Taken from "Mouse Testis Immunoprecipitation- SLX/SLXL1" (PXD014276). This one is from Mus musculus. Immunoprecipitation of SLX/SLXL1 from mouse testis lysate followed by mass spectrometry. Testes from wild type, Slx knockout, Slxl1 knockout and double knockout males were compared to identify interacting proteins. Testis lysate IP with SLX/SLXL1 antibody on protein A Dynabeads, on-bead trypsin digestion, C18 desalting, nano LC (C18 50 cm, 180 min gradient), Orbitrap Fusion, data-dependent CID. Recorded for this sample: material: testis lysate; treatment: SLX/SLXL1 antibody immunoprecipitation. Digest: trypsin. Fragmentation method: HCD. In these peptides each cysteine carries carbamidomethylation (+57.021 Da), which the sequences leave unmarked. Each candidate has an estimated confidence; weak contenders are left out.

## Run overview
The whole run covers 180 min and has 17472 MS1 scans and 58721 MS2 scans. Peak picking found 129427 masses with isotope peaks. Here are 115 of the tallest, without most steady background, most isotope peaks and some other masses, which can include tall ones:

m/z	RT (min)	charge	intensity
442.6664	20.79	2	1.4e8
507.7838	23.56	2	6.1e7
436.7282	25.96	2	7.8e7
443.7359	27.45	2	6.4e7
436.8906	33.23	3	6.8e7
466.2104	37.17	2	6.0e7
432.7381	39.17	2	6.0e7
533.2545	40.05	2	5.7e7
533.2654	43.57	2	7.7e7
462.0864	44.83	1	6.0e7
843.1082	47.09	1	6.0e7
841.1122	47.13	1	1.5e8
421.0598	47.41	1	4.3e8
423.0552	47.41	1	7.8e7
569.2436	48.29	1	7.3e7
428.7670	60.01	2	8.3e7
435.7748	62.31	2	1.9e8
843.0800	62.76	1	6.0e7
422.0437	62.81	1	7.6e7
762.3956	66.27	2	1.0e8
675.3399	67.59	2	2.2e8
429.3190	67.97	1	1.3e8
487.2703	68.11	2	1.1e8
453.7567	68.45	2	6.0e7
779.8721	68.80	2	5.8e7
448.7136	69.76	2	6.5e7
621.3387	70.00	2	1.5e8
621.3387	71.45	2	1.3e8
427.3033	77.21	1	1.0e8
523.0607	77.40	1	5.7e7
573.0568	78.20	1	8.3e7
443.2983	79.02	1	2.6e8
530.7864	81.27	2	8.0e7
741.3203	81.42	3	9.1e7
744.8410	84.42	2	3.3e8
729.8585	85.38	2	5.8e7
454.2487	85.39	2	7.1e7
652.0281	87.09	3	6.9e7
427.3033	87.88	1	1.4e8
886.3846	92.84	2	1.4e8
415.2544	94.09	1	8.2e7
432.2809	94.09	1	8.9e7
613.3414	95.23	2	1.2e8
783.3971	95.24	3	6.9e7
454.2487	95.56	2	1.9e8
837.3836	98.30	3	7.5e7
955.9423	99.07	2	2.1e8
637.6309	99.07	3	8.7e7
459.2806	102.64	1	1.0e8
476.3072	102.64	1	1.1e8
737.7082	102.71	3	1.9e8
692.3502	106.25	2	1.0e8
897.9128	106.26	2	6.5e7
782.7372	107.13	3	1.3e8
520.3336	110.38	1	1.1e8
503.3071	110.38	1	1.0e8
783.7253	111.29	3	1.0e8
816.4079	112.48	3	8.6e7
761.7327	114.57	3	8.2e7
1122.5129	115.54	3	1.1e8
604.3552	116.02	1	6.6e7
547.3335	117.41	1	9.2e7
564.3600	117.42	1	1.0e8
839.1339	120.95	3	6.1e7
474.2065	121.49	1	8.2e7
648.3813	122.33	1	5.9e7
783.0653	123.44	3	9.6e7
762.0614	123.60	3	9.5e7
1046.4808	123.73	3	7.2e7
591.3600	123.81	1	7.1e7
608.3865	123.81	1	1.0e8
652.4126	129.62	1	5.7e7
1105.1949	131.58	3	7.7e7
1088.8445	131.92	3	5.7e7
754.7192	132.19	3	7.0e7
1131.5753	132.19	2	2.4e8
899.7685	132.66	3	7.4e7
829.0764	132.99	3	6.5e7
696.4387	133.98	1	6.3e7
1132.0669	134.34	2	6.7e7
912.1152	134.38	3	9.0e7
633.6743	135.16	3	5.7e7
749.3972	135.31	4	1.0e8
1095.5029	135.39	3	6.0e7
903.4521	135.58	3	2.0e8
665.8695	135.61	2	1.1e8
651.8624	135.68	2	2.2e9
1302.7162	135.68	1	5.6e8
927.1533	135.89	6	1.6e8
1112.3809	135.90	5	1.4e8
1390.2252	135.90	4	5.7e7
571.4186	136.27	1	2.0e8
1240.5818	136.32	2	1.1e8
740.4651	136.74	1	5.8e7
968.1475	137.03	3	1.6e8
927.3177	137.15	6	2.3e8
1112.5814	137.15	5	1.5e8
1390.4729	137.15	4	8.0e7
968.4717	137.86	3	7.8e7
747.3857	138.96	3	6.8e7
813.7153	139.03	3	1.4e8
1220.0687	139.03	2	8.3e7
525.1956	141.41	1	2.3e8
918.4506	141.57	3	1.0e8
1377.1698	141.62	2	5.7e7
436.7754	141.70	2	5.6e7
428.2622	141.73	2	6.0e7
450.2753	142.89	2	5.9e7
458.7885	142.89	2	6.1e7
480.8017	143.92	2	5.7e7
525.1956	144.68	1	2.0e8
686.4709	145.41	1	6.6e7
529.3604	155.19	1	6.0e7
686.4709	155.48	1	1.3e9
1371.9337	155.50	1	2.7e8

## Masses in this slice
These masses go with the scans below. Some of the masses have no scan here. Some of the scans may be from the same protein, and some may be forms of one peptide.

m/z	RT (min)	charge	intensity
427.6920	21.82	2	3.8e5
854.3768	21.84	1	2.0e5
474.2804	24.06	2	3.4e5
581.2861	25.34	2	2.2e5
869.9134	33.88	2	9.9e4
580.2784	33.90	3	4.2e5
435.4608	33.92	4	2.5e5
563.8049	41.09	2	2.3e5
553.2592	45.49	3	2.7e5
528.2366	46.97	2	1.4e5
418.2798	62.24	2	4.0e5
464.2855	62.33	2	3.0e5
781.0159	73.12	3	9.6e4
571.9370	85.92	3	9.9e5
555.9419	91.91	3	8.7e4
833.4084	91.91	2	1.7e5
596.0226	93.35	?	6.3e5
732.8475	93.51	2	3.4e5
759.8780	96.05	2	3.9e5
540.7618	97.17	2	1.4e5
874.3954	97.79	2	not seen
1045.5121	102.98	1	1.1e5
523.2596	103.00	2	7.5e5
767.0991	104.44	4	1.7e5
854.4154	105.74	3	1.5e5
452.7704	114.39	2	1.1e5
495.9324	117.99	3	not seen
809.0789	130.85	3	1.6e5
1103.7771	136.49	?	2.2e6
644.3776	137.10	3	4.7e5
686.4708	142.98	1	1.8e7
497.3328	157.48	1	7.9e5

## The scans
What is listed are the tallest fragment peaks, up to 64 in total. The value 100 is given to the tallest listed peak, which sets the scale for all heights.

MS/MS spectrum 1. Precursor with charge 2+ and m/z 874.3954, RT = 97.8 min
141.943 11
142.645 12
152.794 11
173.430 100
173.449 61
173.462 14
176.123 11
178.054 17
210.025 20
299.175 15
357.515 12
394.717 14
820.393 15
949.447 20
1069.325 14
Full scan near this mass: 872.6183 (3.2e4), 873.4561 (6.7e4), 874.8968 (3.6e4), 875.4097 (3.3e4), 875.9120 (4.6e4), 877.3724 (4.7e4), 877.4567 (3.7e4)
Peak assignments: y_7 (820.393); y_8 +E (949.447)
Top hit: TAEDGPDLEMLSGQER (60%)
From: Peptidyl-prolyl cis-trans isomerase FKBP8 (Fkbp8, O35465), if the peptide is right

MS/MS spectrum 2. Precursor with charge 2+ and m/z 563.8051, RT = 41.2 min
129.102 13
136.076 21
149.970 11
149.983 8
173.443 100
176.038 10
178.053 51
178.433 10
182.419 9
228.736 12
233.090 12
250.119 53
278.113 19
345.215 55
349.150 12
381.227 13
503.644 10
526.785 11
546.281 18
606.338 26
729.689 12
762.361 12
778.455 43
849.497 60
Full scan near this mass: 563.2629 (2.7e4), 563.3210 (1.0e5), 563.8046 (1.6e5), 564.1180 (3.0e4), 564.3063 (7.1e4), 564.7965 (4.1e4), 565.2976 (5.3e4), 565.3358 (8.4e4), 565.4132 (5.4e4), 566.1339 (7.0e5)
Peak assignments: y_3 +HPK (381.227); y_8 (778.455); y_9 +A (849.497); b_2 +NY (278.113); b_3 +A (349.150); y_1-H2O (129.102); a_2 (250.119); imm(Y) (136.076)
Top hit: NYAGGVALHPK (90%)
From: Disintegrin and metalloproteinase domain-containing protein 2 (Adam2, Q60718)

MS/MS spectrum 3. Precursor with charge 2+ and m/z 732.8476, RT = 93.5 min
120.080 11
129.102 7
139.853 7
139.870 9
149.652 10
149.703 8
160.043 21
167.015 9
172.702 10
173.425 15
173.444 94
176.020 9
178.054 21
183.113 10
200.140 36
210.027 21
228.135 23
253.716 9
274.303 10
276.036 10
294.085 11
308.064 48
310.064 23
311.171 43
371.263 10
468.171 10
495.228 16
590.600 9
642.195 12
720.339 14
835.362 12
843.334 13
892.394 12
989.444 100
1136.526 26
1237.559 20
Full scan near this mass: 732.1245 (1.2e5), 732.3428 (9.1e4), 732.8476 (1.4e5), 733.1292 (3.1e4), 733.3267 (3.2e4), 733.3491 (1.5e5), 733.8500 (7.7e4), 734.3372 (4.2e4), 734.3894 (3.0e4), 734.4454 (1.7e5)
Peak assignments: y_6 (720.339); y_7 +D (835.362); y_8 +G (892.394); y_9 +P (989.444); y_9++ (495.228); y_10 +F (1136.526); y_11 +T (1237.559); b_2 +NL (228.135); y_1-H2O (129.102); b_3-H2O (311.171); a_2 (200.140); imm(F) (120.080)
Top hit: NLTFPGDEDLSEK (99%)
From: Leucine-rich repeat-containing protein 46 (Lrrc46, Q9DAP0)

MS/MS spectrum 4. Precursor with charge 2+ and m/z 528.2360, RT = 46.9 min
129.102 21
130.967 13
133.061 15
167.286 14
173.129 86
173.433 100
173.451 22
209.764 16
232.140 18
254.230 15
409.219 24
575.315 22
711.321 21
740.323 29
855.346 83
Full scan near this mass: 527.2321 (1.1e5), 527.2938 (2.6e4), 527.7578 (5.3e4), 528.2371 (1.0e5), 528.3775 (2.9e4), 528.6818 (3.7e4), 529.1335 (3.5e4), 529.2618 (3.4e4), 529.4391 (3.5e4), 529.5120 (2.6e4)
Peak assignments: y_3 +YAR (409.219); y_6 +TDD (740.323); y_7 +D (855.346); a_2 (173.129)
Top hit: SIDTDDYAR (90%)
From: E3 ubiquitin-protein ligase HERC2 (Herc2, Q4U2R1)

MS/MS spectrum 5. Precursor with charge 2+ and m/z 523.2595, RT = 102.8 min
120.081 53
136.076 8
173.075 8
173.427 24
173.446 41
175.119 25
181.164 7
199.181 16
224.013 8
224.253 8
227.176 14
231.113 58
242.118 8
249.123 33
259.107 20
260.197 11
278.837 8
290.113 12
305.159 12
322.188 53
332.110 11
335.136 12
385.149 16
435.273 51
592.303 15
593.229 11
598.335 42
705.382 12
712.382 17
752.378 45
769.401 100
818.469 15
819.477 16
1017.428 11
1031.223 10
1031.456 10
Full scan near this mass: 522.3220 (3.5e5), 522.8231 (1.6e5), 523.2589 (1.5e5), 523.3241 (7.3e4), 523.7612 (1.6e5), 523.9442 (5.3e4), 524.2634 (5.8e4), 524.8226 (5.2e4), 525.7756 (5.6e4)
Peak assignments: y_1 +R (175.119); y_2 +F (322.188); y_3 +L (435.273); y_4 +Y (598.335); y_5 +N (712.382); y_6 +G (769.401); y_2-NH3 (305.159); y_6-NH3 (752.378); b_2-H2O (259.107); b_5-H2O (593.229); a_2 (249.123); int. GNY (335.136); imm(F) (120.081); imm(Y) (136.076)
Top hit: EFGNYLFR (99%)
From: Inactive peptidyl-prolyl cis-trans isomerase FKBP6 (Fkbp6, Q91XW8)

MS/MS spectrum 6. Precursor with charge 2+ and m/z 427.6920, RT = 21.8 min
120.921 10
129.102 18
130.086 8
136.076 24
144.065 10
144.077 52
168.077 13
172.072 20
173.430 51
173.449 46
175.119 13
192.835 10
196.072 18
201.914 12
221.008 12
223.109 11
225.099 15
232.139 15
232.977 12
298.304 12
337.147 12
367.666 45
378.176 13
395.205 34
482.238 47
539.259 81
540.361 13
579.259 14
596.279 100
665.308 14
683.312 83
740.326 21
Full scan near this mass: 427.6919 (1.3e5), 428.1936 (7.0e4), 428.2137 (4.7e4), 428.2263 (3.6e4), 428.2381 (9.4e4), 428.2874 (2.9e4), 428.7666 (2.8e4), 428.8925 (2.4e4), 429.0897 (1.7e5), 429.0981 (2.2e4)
Peak assignments: y_1 +R (175.119); y_4 +YGS (482.238); y_5 +G (539.259); y_6 +G (596.279); y_7 +S (683.312); y_8 +G (740.326); b_3 +GGG (172.072); y_6-NH3 (579.259); y_7-H2O (665.308); a_3 (144.077); imm(Y) (136.076)
Top hit: GGGSGGYGSR (99%)
From: Heterogeneous nuclear ribonucleoprotein A3 (Hnrnpa3, Q8BG05)

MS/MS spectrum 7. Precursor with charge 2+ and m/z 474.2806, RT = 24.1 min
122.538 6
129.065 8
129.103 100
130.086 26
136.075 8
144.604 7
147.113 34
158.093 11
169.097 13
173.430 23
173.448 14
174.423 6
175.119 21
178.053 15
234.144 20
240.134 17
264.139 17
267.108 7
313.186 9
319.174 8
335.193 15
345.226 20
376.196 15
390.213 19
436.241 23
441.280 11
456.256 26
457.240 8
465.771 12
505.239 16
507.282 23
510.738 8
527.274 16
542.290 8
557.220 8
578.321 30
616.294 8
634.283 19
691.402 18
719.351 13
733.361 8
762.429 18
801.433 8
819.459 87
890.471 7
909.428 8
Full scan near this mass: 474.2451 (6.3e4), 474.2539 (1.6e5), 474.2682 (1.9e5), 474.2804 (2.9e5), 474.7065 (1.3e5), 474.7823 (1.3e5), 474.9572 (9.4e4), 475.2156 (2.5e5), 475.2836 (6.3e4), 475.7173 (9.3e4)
Peak assignments: y_1 +K (147.113); y_2 +S (234.144); y_3 +T (335.193); y_4 +T (436.241); y_5 +A (507.282); y_6 +A (578.321); y_7 +L (691.402); y_8 +A (762.429); y_9 +G (819.459); b_5 (441.280); b_9 (801.433); y_1-H2O (129.103); y_1-NH3 (130.086); b_2-NH3 (169.097); b_3-NH3 (240.134); precursor-NH3++ (465.771); int. GA (129.065); int. GALA (313.186)
Top hit: KGALAATTSK (99%)
From: Leucine-rich repeat-containing protein 46 (Lrrc46, Q9DAP0)

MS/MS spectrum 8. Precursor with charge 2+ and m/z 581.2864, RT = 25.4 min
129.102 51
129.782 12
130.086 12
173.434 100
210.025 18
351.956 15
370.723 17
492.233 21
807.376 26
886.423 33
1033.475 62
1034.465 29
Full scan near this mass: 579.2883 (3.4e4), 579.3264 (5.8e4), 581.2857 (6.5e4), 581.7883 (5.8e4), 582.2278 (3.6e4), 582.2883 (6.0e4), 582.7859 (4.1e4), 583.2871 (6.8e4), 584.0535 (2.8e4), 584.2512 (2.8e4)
Peak assignments: y_4 (492.233); y_7 +SID (807.376); y_9 +PE (1033.475); b_8 (886.423); y_1-H2O (129.102); y_1-NH3 (130.086)
Top hit: KPESIDSEEK (90%)
From: E3 ubiquitin-protein ligase HERC2 (Herc2, Q4U2R1)

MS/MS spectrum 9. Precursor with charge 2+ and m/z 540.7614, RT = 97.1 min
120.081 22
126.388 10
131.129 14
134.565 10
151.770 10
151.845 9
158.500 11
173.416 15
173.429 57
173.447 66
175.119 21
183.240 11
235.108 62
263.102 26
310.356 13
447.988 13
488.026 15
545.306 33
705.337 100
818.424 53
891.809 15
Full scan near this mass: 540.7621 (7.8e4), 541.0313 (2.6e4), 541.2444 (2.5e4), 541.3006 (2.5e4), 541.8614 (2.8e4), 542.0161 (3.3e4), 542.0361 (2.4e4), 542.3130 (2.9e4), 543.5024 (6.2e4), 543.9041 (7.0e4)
Peak assignments: y_1 +R (175.119); y_4 +QIE (545.306); y_5 +C (705.337); y_6 +L (818.424); b_2 +DF (263.102); a_2 (235.108); imm(F) (120.081)
Top hit: DFLCQIER (99%)
From: E3 ubiquitin-protein ligase HERC2 (Herc2, Q4U2R1)

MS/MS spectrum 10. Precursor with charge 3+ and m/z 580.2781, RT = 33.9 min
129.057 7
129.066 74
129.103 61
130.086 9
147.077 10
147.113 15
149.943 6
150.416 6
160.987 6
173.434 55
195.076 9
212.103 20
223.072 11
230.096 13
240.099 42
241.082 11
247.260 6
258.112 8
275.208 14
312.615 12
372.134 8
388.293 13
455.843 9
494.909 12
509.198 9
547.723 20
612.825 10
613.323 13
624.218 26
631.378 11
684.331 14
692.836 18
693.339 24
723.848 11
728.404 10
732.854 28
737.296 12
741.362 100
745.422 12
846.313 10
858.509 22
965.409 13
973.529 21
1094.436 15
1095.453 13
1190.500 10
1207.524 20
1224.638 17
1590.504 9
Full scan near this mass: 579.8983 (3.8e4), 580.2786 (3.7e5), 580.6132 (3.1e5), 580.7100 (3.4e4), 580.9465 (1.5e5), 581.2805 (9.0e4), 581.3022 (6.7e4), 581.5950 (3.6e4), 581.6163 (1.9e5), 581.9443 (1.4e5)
Peak assignments: y_1 +K (147.113); y_2 +K (275.208); y_3 +L (388.293); y_5 +NE (631.378); y_6 +N (745.422); y_7 +I (858.509); y_8 +D (973.529); y_10 +NH (1224.638); y_10++ (612.825); y_11++ +C (692.836); y_12++ +P (741.362); b_2 +EQ (258.112); y_1-H2O (129.103); y_1-NH3 (130.086); y_6-NH3 (728.404); y_11-NH3++ (684.331); y_12-NH3++ (732.854); b_2-H2O (240.099); b_2-NH3 (241.082); int. PCN (372.134); int. PCNHD (624.218); y_10++ iso1 (613.323); y_11++ iso1 (693.339)
Top hit: EQPCNHDINNELKK (99%)
From: Inactive peptidyl-prolyl cis-trans isomerase FKBP6 (Fkbp6, Q91XW8)

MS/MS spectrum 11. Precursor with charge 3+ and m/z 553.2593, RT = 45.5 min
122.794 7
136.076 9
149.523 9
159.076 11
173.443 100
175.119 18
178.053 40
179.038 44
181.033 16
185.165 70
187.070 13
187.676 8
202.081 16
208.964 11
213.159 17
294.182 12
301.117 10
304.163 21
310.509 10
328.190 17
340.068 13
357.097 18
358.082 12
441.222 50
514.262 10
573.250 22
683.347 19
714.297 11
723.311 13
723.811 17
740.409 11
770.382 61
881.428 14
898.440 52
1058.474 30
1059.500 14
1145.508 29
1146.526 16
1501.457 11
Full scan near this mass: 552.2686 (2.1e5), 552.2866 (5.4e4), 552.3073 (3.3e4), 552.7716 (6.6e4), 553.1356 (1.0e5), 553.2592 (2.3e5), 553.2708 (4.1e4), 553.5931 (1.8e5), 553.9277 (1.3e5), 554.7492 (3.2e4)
Peak assignments: y_1 +R (175.119); y_2 +E (304.163); y_3 +H (441.222); y_5 +EL (683.347); y_6 +S (770.382); y_7 +Q (898.440); y_8 +C (1058.474); y_9 +S (1145.508); y_9++ (573.250); y_12++ +DAN (723.311); b_2 +VL (213.159); b_3 +D (328.190); y_7-NH3 (881.428); y_12-H2O++ (714.297); a_2 (185.165); int. DA-CO (159.076); int. DA (187.070); int. NS (202.081); int. DAN (301.117); y_12++ iso1 (723.811)
Top hit: VLDANSCQSELHER (99%)
From: Serine/threonine-protein kinase MARK2 (Mark2, Q05512)

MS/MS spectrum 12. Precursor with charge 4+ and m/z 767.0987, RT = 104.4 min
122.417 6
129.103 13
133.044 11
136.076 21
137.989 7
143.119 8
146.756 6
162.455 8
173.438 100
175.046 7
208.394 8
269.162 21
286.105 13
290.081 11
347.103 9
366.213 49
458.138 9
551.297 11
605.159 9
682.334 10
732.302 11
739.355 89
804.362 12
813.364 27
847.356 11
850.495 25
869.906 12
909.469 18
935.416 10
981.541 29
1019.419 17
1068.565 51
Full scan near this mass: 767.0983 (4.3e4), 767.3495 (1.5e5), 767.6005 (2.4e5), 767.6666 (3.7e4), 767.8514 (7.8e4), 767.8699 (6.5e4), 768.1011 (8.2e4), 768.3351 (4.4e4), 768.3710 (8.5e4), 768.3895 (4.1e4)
Peak assignments: y_2 +HL (269.162); y_3 +P (366.213); y_5 +AN (551.297); y_6 +M (682.334); y_7 +G (739.355); y_9 +GI (909.469); b_6 (732.302); b_9 +DAT (1019.419); b_14++ (813.364); b_15++ +I (869.906); b_14-H2O++ (804.362); int. EC (290.081); int. CEG (347.103); imm(C(cam)) (133.044); imm(Y) (136.076)
Top hit: KSEEEEDATKDTYVIECEGIGMANPHL (90%)
From: RNA 3'-terminal phosphate cyclase (RtcA, Q9D7H3)

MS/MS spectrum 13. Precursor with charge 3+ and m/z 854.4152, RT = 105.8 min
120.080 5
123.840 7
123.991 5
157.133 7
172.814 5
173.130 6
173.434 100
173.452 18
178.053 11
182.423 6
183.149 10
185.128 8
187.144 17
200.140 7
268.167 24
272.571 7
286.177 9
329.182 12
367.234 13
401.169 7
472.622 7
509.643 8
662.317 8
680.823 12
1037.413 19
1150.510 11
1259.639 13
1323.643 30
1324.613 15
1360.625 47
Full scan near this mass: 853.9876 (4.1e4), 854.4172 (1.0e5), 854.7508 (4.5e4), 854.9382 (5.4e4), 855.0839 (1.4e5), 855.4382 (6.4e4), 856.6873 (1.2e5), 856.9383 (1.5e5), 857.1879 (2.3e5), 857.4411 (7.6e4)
Peak assignments: y_8 (1037.413); y_9 +L (1150.510); y_11 +PL (1360.625); y_11++ (680.823); b_3 +TIN (329.182); a_2 (187.144)
Top hit: TININQTDTTVPLLSDCAEYHR (60%)
From: E3 ubiquitin-protein ligase HERC2 (Herc2, Q4U2R1), if the peptide is right

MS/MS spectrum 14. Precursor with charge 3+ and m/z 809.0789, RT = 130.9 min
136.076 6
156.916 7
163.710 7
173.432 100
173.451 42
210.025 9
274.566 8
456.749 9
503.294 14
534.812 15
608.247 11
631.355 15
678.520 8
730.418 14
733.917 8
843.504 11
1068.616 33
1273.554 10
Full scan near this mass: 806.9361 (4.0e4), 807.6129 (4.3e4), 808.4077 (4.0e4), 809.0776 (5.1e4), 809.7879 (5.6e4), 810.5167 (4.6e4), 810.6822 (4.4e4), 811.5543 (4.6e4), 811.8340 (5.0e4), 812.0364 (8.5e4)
Peak assignments: y_5 (503.294); y_6 +Q (631.355); y_7 +V (730.418); y_8 +L (843.504); y_10 +PQ (1068.616); y_10++ (534.812); imm(Y) (136.076)
Top hit: VYTQAYNSDMLAPQLVQGLASR (60%)
From: E3 ubiquitin-protein ligase HERC2 (Herc2, Q4U2R1), if the peptide is right

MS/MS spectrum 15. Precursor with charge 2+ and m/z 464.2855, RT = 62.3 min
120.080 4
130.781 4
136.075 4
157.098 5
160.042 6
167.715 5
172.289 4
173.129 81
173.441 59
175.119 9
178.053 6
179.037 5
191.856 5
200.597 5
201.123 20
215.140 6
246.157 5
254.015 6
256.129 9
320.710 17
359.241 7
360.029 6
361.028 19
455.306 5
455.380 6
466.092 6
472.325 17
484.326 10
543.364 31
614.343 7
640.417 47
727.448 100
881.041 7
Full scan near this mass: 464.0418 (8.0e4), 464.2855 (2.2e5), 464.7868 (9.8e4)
Peak assignments: y_1 +R (175.119); y_2 +A (246.157); y_3 +I (359.241); y_4 +L (472.325); y_5 +A (543.364); y_6 +P (640.417); y_6++ (320.710); y_7 +S (727.448); b_2 +TV (201.123); a_2 (173.129); int. SPA (256.129)
Top hit: TVSPALIAR (99%)
From: Cullin-associated NEDD8-dissociated protein 1 (Cand1, Q6ZQ38)

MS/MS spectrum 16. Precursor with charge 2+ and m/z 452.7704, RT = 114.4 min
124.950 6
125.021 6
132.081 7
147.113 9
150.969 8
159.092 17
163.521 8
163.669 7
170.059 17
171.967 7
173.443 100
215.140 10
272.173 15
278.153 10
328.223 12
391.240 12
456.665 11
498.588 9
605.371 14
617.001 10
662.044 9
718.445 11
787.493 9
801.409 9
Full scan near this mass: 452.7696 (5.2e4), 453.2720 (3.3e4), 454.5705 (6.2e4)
Peak assignments: y_1 +K (147.113); y_2 +M (278.153); y_3 +L (391.240); y_5 +TL (605.371); y_6 +I (718.445); a_2 (272.173); int. ITL (328.223); imm(W) (159.092)
Top hit: WITLLMK (99%)
From: E3 ubiquitin-protein ligase HERC2 (Herc2, Q4U2R1)

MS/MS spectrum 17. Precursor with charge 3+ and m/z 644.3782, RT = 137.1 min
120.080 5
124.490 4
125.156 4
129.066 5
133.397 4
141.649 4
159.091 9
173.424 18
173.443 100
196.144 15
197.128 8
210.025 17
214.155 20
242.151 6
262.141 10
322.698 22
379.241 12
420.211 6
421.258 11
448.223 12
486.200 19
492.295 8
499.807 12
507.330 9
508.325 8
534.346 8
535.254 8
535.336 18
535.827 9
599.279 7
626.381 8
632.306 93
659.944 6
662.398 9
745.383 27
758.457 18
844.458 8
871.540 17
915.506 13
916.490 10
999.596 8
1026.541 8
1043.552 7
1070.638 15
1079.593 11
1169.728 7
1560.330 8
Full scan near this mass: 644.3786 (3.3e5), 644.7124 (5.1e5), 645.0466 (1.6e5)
Peak assignments: y_2 +DK (262.141); y_3 +W (448.223); y_4 +S (535.254); y_5 +P (632.306); y_6 +L (745.383); y_7 +V (844.458); y_8 +A (915.506); y_9 +Q (1043.552); b_2 +QI (242.151); b_6 (662.398); y_9-NH3 (1026.541); b_5-H2O (507.330); b_6-H2O++ (322.698); b_7-NH3 (758.457); b_7-H2O++ (379.241); b_8-NH3 (871.540); b_9-NH3 (999.596); b_9-H2O++ (499.807); b_10-NH3 (1070.638); b_10-H2O++ (535.336); b_10-NH3++ (535.827); a_2 (214.155); int. LAVH (421.258); int. PSWD (486.200); int. HLLQ (492.295); imm(W) (159.091)
Top hit: QILAVHLLQAVLPSWDK (99%)
From: E3 ubiquitin-protein ligase HERC2 (Herc2, Q4U2R1)

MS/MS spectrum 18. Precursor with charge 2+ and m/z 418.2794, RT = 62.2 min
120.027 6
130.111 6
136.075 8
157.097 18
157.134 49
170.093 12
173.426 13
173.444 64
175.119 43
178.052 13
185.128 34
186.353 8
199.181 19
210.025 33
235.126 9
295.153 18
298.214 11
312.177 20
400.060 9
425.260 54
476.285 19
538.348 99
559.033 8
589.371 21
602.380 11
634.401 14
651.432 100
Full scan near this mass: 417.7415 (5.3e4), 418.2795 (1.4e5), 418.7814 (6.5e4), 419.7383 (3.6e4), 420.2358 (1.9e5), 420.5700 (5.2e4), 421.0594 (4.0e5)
Peak assignments: y_1 +R (175.119); y_2 +H (312.177); y_3 +L (425.260); y_4 +L (538.348); y_5 +L (651.432); b_2 +AL (185.128); b_3 +L (298.214); y_2-NH3 (295.153); y_5-NH3 (634.401); a_2 (157.134)
Top hit: ALLLLHR (99%)
From: Inactive peptidyl-prolyl cis-trans isomerase FKBP6 (Fkbp6, Q91XW8)

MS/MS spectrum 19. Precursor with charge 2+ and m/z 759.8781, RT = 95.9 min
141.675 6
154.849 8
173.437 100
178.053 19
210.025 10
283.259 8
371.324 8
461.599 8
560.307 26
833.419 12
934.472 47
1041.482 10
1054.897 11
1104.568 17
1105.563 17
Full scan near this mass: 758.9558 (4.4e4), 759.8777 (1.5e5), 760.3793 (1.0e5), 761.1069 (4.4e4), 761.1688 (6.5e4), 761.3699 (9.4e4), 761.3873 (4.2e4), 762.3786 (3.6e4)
Peak assignments: y_5 (560.307); y_7 +CI (833.419); y_8 +T (934.472); y_10 +GI (1104.568); y_10 iso1 (1105.563)
Top hit: LDGEGITCIGNLEK (90%)
From: Leucine-rich repeat-containing protein 46 (Lrrc46, Q9DAP0)

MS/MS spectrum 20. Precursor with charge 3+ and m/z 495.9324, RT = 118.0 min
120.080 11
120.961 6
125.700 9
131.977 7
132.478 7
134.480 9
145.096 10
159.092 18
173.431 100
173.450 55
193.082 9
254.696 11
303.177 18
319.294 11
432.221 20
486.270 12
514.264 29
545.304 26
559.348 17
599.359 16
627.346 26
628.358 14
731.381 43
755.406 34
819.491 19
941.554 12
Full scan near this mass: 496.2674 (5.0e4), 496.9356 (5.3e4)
Peak assignments: y_2 +QR (303.177); y_3 +E (432.221); y_4 +L (545.304); y_5 +W (731.381); b_4 (514.264); b_5 +L (627.346); b_6 +Q (755.406); a_4 (486.270); imm(W) (159.092)
Top hit: DRELLQWLEQR (99%)
From: Insulin-like 3 (Insl3, O09107)

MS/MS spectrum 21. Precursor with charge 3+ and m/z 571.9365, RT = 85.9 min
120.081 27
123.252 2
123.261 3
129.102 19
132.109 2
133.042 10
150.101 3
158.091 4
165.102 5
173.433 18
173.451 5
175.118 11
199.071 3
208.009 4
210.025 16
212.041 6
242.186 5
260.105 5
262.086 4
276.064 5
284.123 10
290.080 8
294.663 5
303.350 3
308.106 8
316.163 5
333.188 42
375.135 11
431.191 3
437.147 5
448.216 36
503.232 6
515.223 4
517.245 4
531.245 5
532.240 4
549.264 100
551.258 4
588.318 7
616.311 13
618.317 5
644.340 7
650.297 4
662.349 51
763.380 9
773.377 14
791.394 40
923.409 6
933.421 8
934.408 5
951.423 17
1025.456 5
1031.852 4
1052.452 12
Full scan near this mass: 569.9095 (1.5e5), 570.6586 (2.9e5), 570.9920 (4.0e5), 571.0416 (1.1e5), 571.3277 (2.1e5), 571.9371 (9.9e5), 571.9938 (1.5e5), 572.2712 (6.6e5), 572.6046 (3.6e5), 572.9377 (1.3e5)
Peak assignments: y_1 +R (175.118); y_3 +SA (333.188); y_4 +D (448.216); y_5 +T (549.264); y_6 +L (662.349); y_7 +E (791.394); y_8 +C (951.423); b_2 +IK (242.186); b_4 +DC (517.245); b_5 +V (616.311); b_6 +F (763.380); b_7 +C (923.409); b_8 +E (1052.452); y_1-NH3 (158.091); y_3-NH3 (316.163); y_4-NH3 (431.191); y_5-H2O (531.245); y_5-NH3 (532.240); y_6-H2O (644.340); y_7-H2O (773.377); y_8-H2O (933.421); y_8-NH3 (934.408); a_5 (588.318); int. CV (260.105); int. CE-CO (262.086); int. DC (276.064); int. CE (290.080); int. FC (308.106); int. DCV (375.135); int. FCE (437.147); imm(F) (120.081); imm(C(cam)) (133.042)
Top hit: IKDCVFCELTDSAR (98%)
From: Sperm acrosome membrane-associated protein 4 (Spaca4, Q80ZQ0)

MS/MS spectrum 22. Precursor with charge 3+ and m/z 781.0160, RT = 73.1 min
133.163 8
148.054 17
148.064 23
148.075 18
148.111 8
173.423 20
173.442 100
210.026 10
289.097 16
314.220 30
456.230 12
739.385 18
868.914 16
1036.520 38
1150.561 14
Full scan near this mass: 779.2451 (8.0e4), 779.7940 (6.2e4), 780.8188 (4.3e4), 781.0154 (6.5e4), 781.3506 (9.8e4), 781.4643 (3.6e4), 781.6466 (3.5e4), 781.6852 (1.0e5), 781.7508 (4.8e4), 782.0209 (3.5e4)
Peak assignments: y_7 (739.385); y_10 +PEA (1036.520); y_11 +N (1150.561); y_16++ (868.914); b_2 +CQ (289.097); int. VPVC (456.230)
Top hit: CQCGVPVCVMNPEAPHSSGVR (90%)
From: Disintegrin and metalloproteinase domain-containing protein 2 (Adam2, Q60718)

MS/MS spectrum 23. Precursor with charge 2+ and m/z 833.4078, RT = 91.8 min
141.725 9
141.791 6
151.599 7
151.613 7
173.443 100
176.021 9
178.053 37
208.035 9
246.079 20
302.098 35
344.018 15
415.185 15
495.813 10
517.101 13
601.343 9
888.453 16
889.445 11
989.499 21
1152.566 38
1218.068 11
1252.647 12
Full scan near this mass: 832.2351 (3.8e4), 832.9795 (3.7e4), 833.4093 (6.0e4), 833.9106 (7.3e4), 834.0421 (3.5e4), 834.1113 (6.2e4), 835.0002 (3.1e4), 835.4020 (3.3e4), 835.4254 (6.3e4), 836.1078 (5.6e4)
Peak assignments: y_5 (601.343); y_8 +GTE (888.453); y_9 +T (989.499); y_10 +Y (1152.566); b_3 +DGE (302.098); b_4 +I (415.185)
Top hit: DGEIVYTGTELAQNR (90%)
From: E3 ubiquitin-protein ligase HERC2 (Herc2, Q4U2R1)

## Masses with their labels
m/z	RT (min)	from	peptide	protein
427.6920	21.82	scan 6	GGGSGGYGSR	Hnrnpa3
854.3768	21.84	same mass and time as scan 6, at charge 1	GGGSGGYGSR	Hnrnpa3
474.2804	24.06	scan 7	KGALAATTSK	Lrrc46
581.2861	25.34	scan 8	KPESIDSEEK	Herc2
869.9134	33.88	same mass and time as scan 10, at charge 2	EQPCNHDINNELKK	Fkbp6
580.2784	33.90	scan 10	EQPCNHDINNELKK	Fkbp6
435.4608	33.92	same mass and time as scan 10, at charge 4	EQPCNHDINNELKK	Fkbp6
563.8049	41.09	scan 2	NYAGGVALHPK	Adam2
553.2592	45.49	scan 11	VLDANSCQSELHER	Mark2
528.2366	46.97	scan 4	SIDTDDYAR	Herc2
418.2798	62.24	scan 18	ALLLLHR	Fkbp6
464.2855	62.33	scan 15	TVSPALIAR	Cand1
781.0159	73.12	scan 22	CQCGVPVCVMNPEAPHSSGVR	Adam2
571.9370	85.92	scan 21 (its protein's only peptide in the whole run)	IKDCVFCELTDSAR	Spaca4 (rests on one peptide)
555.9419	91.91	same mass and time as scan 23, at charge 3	DGEIVYTGTELAQNR	Herc2
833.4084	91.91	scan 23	DGEIVYTGTELAQNR	Herc2
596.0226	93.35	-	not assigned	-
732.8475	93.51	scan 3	NLTFPGDEDLSEK	Lrrc46
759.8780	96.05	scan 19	LDGEGITCIGNLEK	Lrrc46
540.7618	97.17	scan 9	DFLCQIER	Herc2
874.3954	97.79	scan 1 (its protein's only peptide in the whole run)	TAEDGPDLEMLSGQER (uncertain)	Fkbp8, if the peptide is right (rests on one peptide)
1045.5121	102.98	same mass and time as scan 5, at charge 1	EFGNYLFR	Fkbp6
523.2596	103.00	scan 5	EFGNYLFR	Fkbp6
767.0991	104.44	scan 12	KSEEEEDATKDTYVIECEGIGMANPHL	RtcA
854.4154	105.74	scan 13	TININQTDTTVPLLSDCAEYHR (uncertain)	Herc2, if the peptide is right
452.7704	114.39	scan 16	WITLLMK	Herc2
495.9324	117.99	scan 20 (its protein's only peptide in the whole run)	DRELLQWLEQR	Insl3 (rests on one peptide)
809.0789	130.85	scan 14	VYTQAYNSDMLAPQLVQGLASR (uncertain)	Herc2, if the peptide is right
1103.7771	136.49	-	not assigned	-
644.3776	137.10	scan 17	QILAVHLLQAVLPSWDK	Herc2
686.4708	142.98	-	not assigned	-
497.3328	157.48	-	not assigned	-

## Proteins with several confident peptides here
- Scans 2 and 22: 2 peptides of Disintegrin and metalloproteinase domain-containing protein 2 (Adam2, Q60718). These scans cover residues 296-306 and 335-355 of its 735 residues.
- Scans 3, 7 and 19: 3 peptides of Leucine-rich repeat-containing protein 46 (Lrrc46, Q9DAP0). These scans cover residues 30-42, 55-68 and 295-304 of its 323 residues.
- Scans 4, 8, 9, 16, 17 and 23: 6 peptides of E3 ubiquitin-protein ligase HERC2 (Herc2, Q4U2R1). These scans cover residues 42-56, 1408-1415, 1563-1572, 2049-2055, 2071-2087 and 4792-4800 of its 4836 residues. Scans 13 and 14 may belong here too.
- Scans 5, 10 and 18: 3 peptides of Inactive peptidyl-prolyl cis-trans isomerase FKBP6 (Fkbp6, Q91XW8). These scans cover residues 176-183, 197-203 and 282-295 of its 327 residues.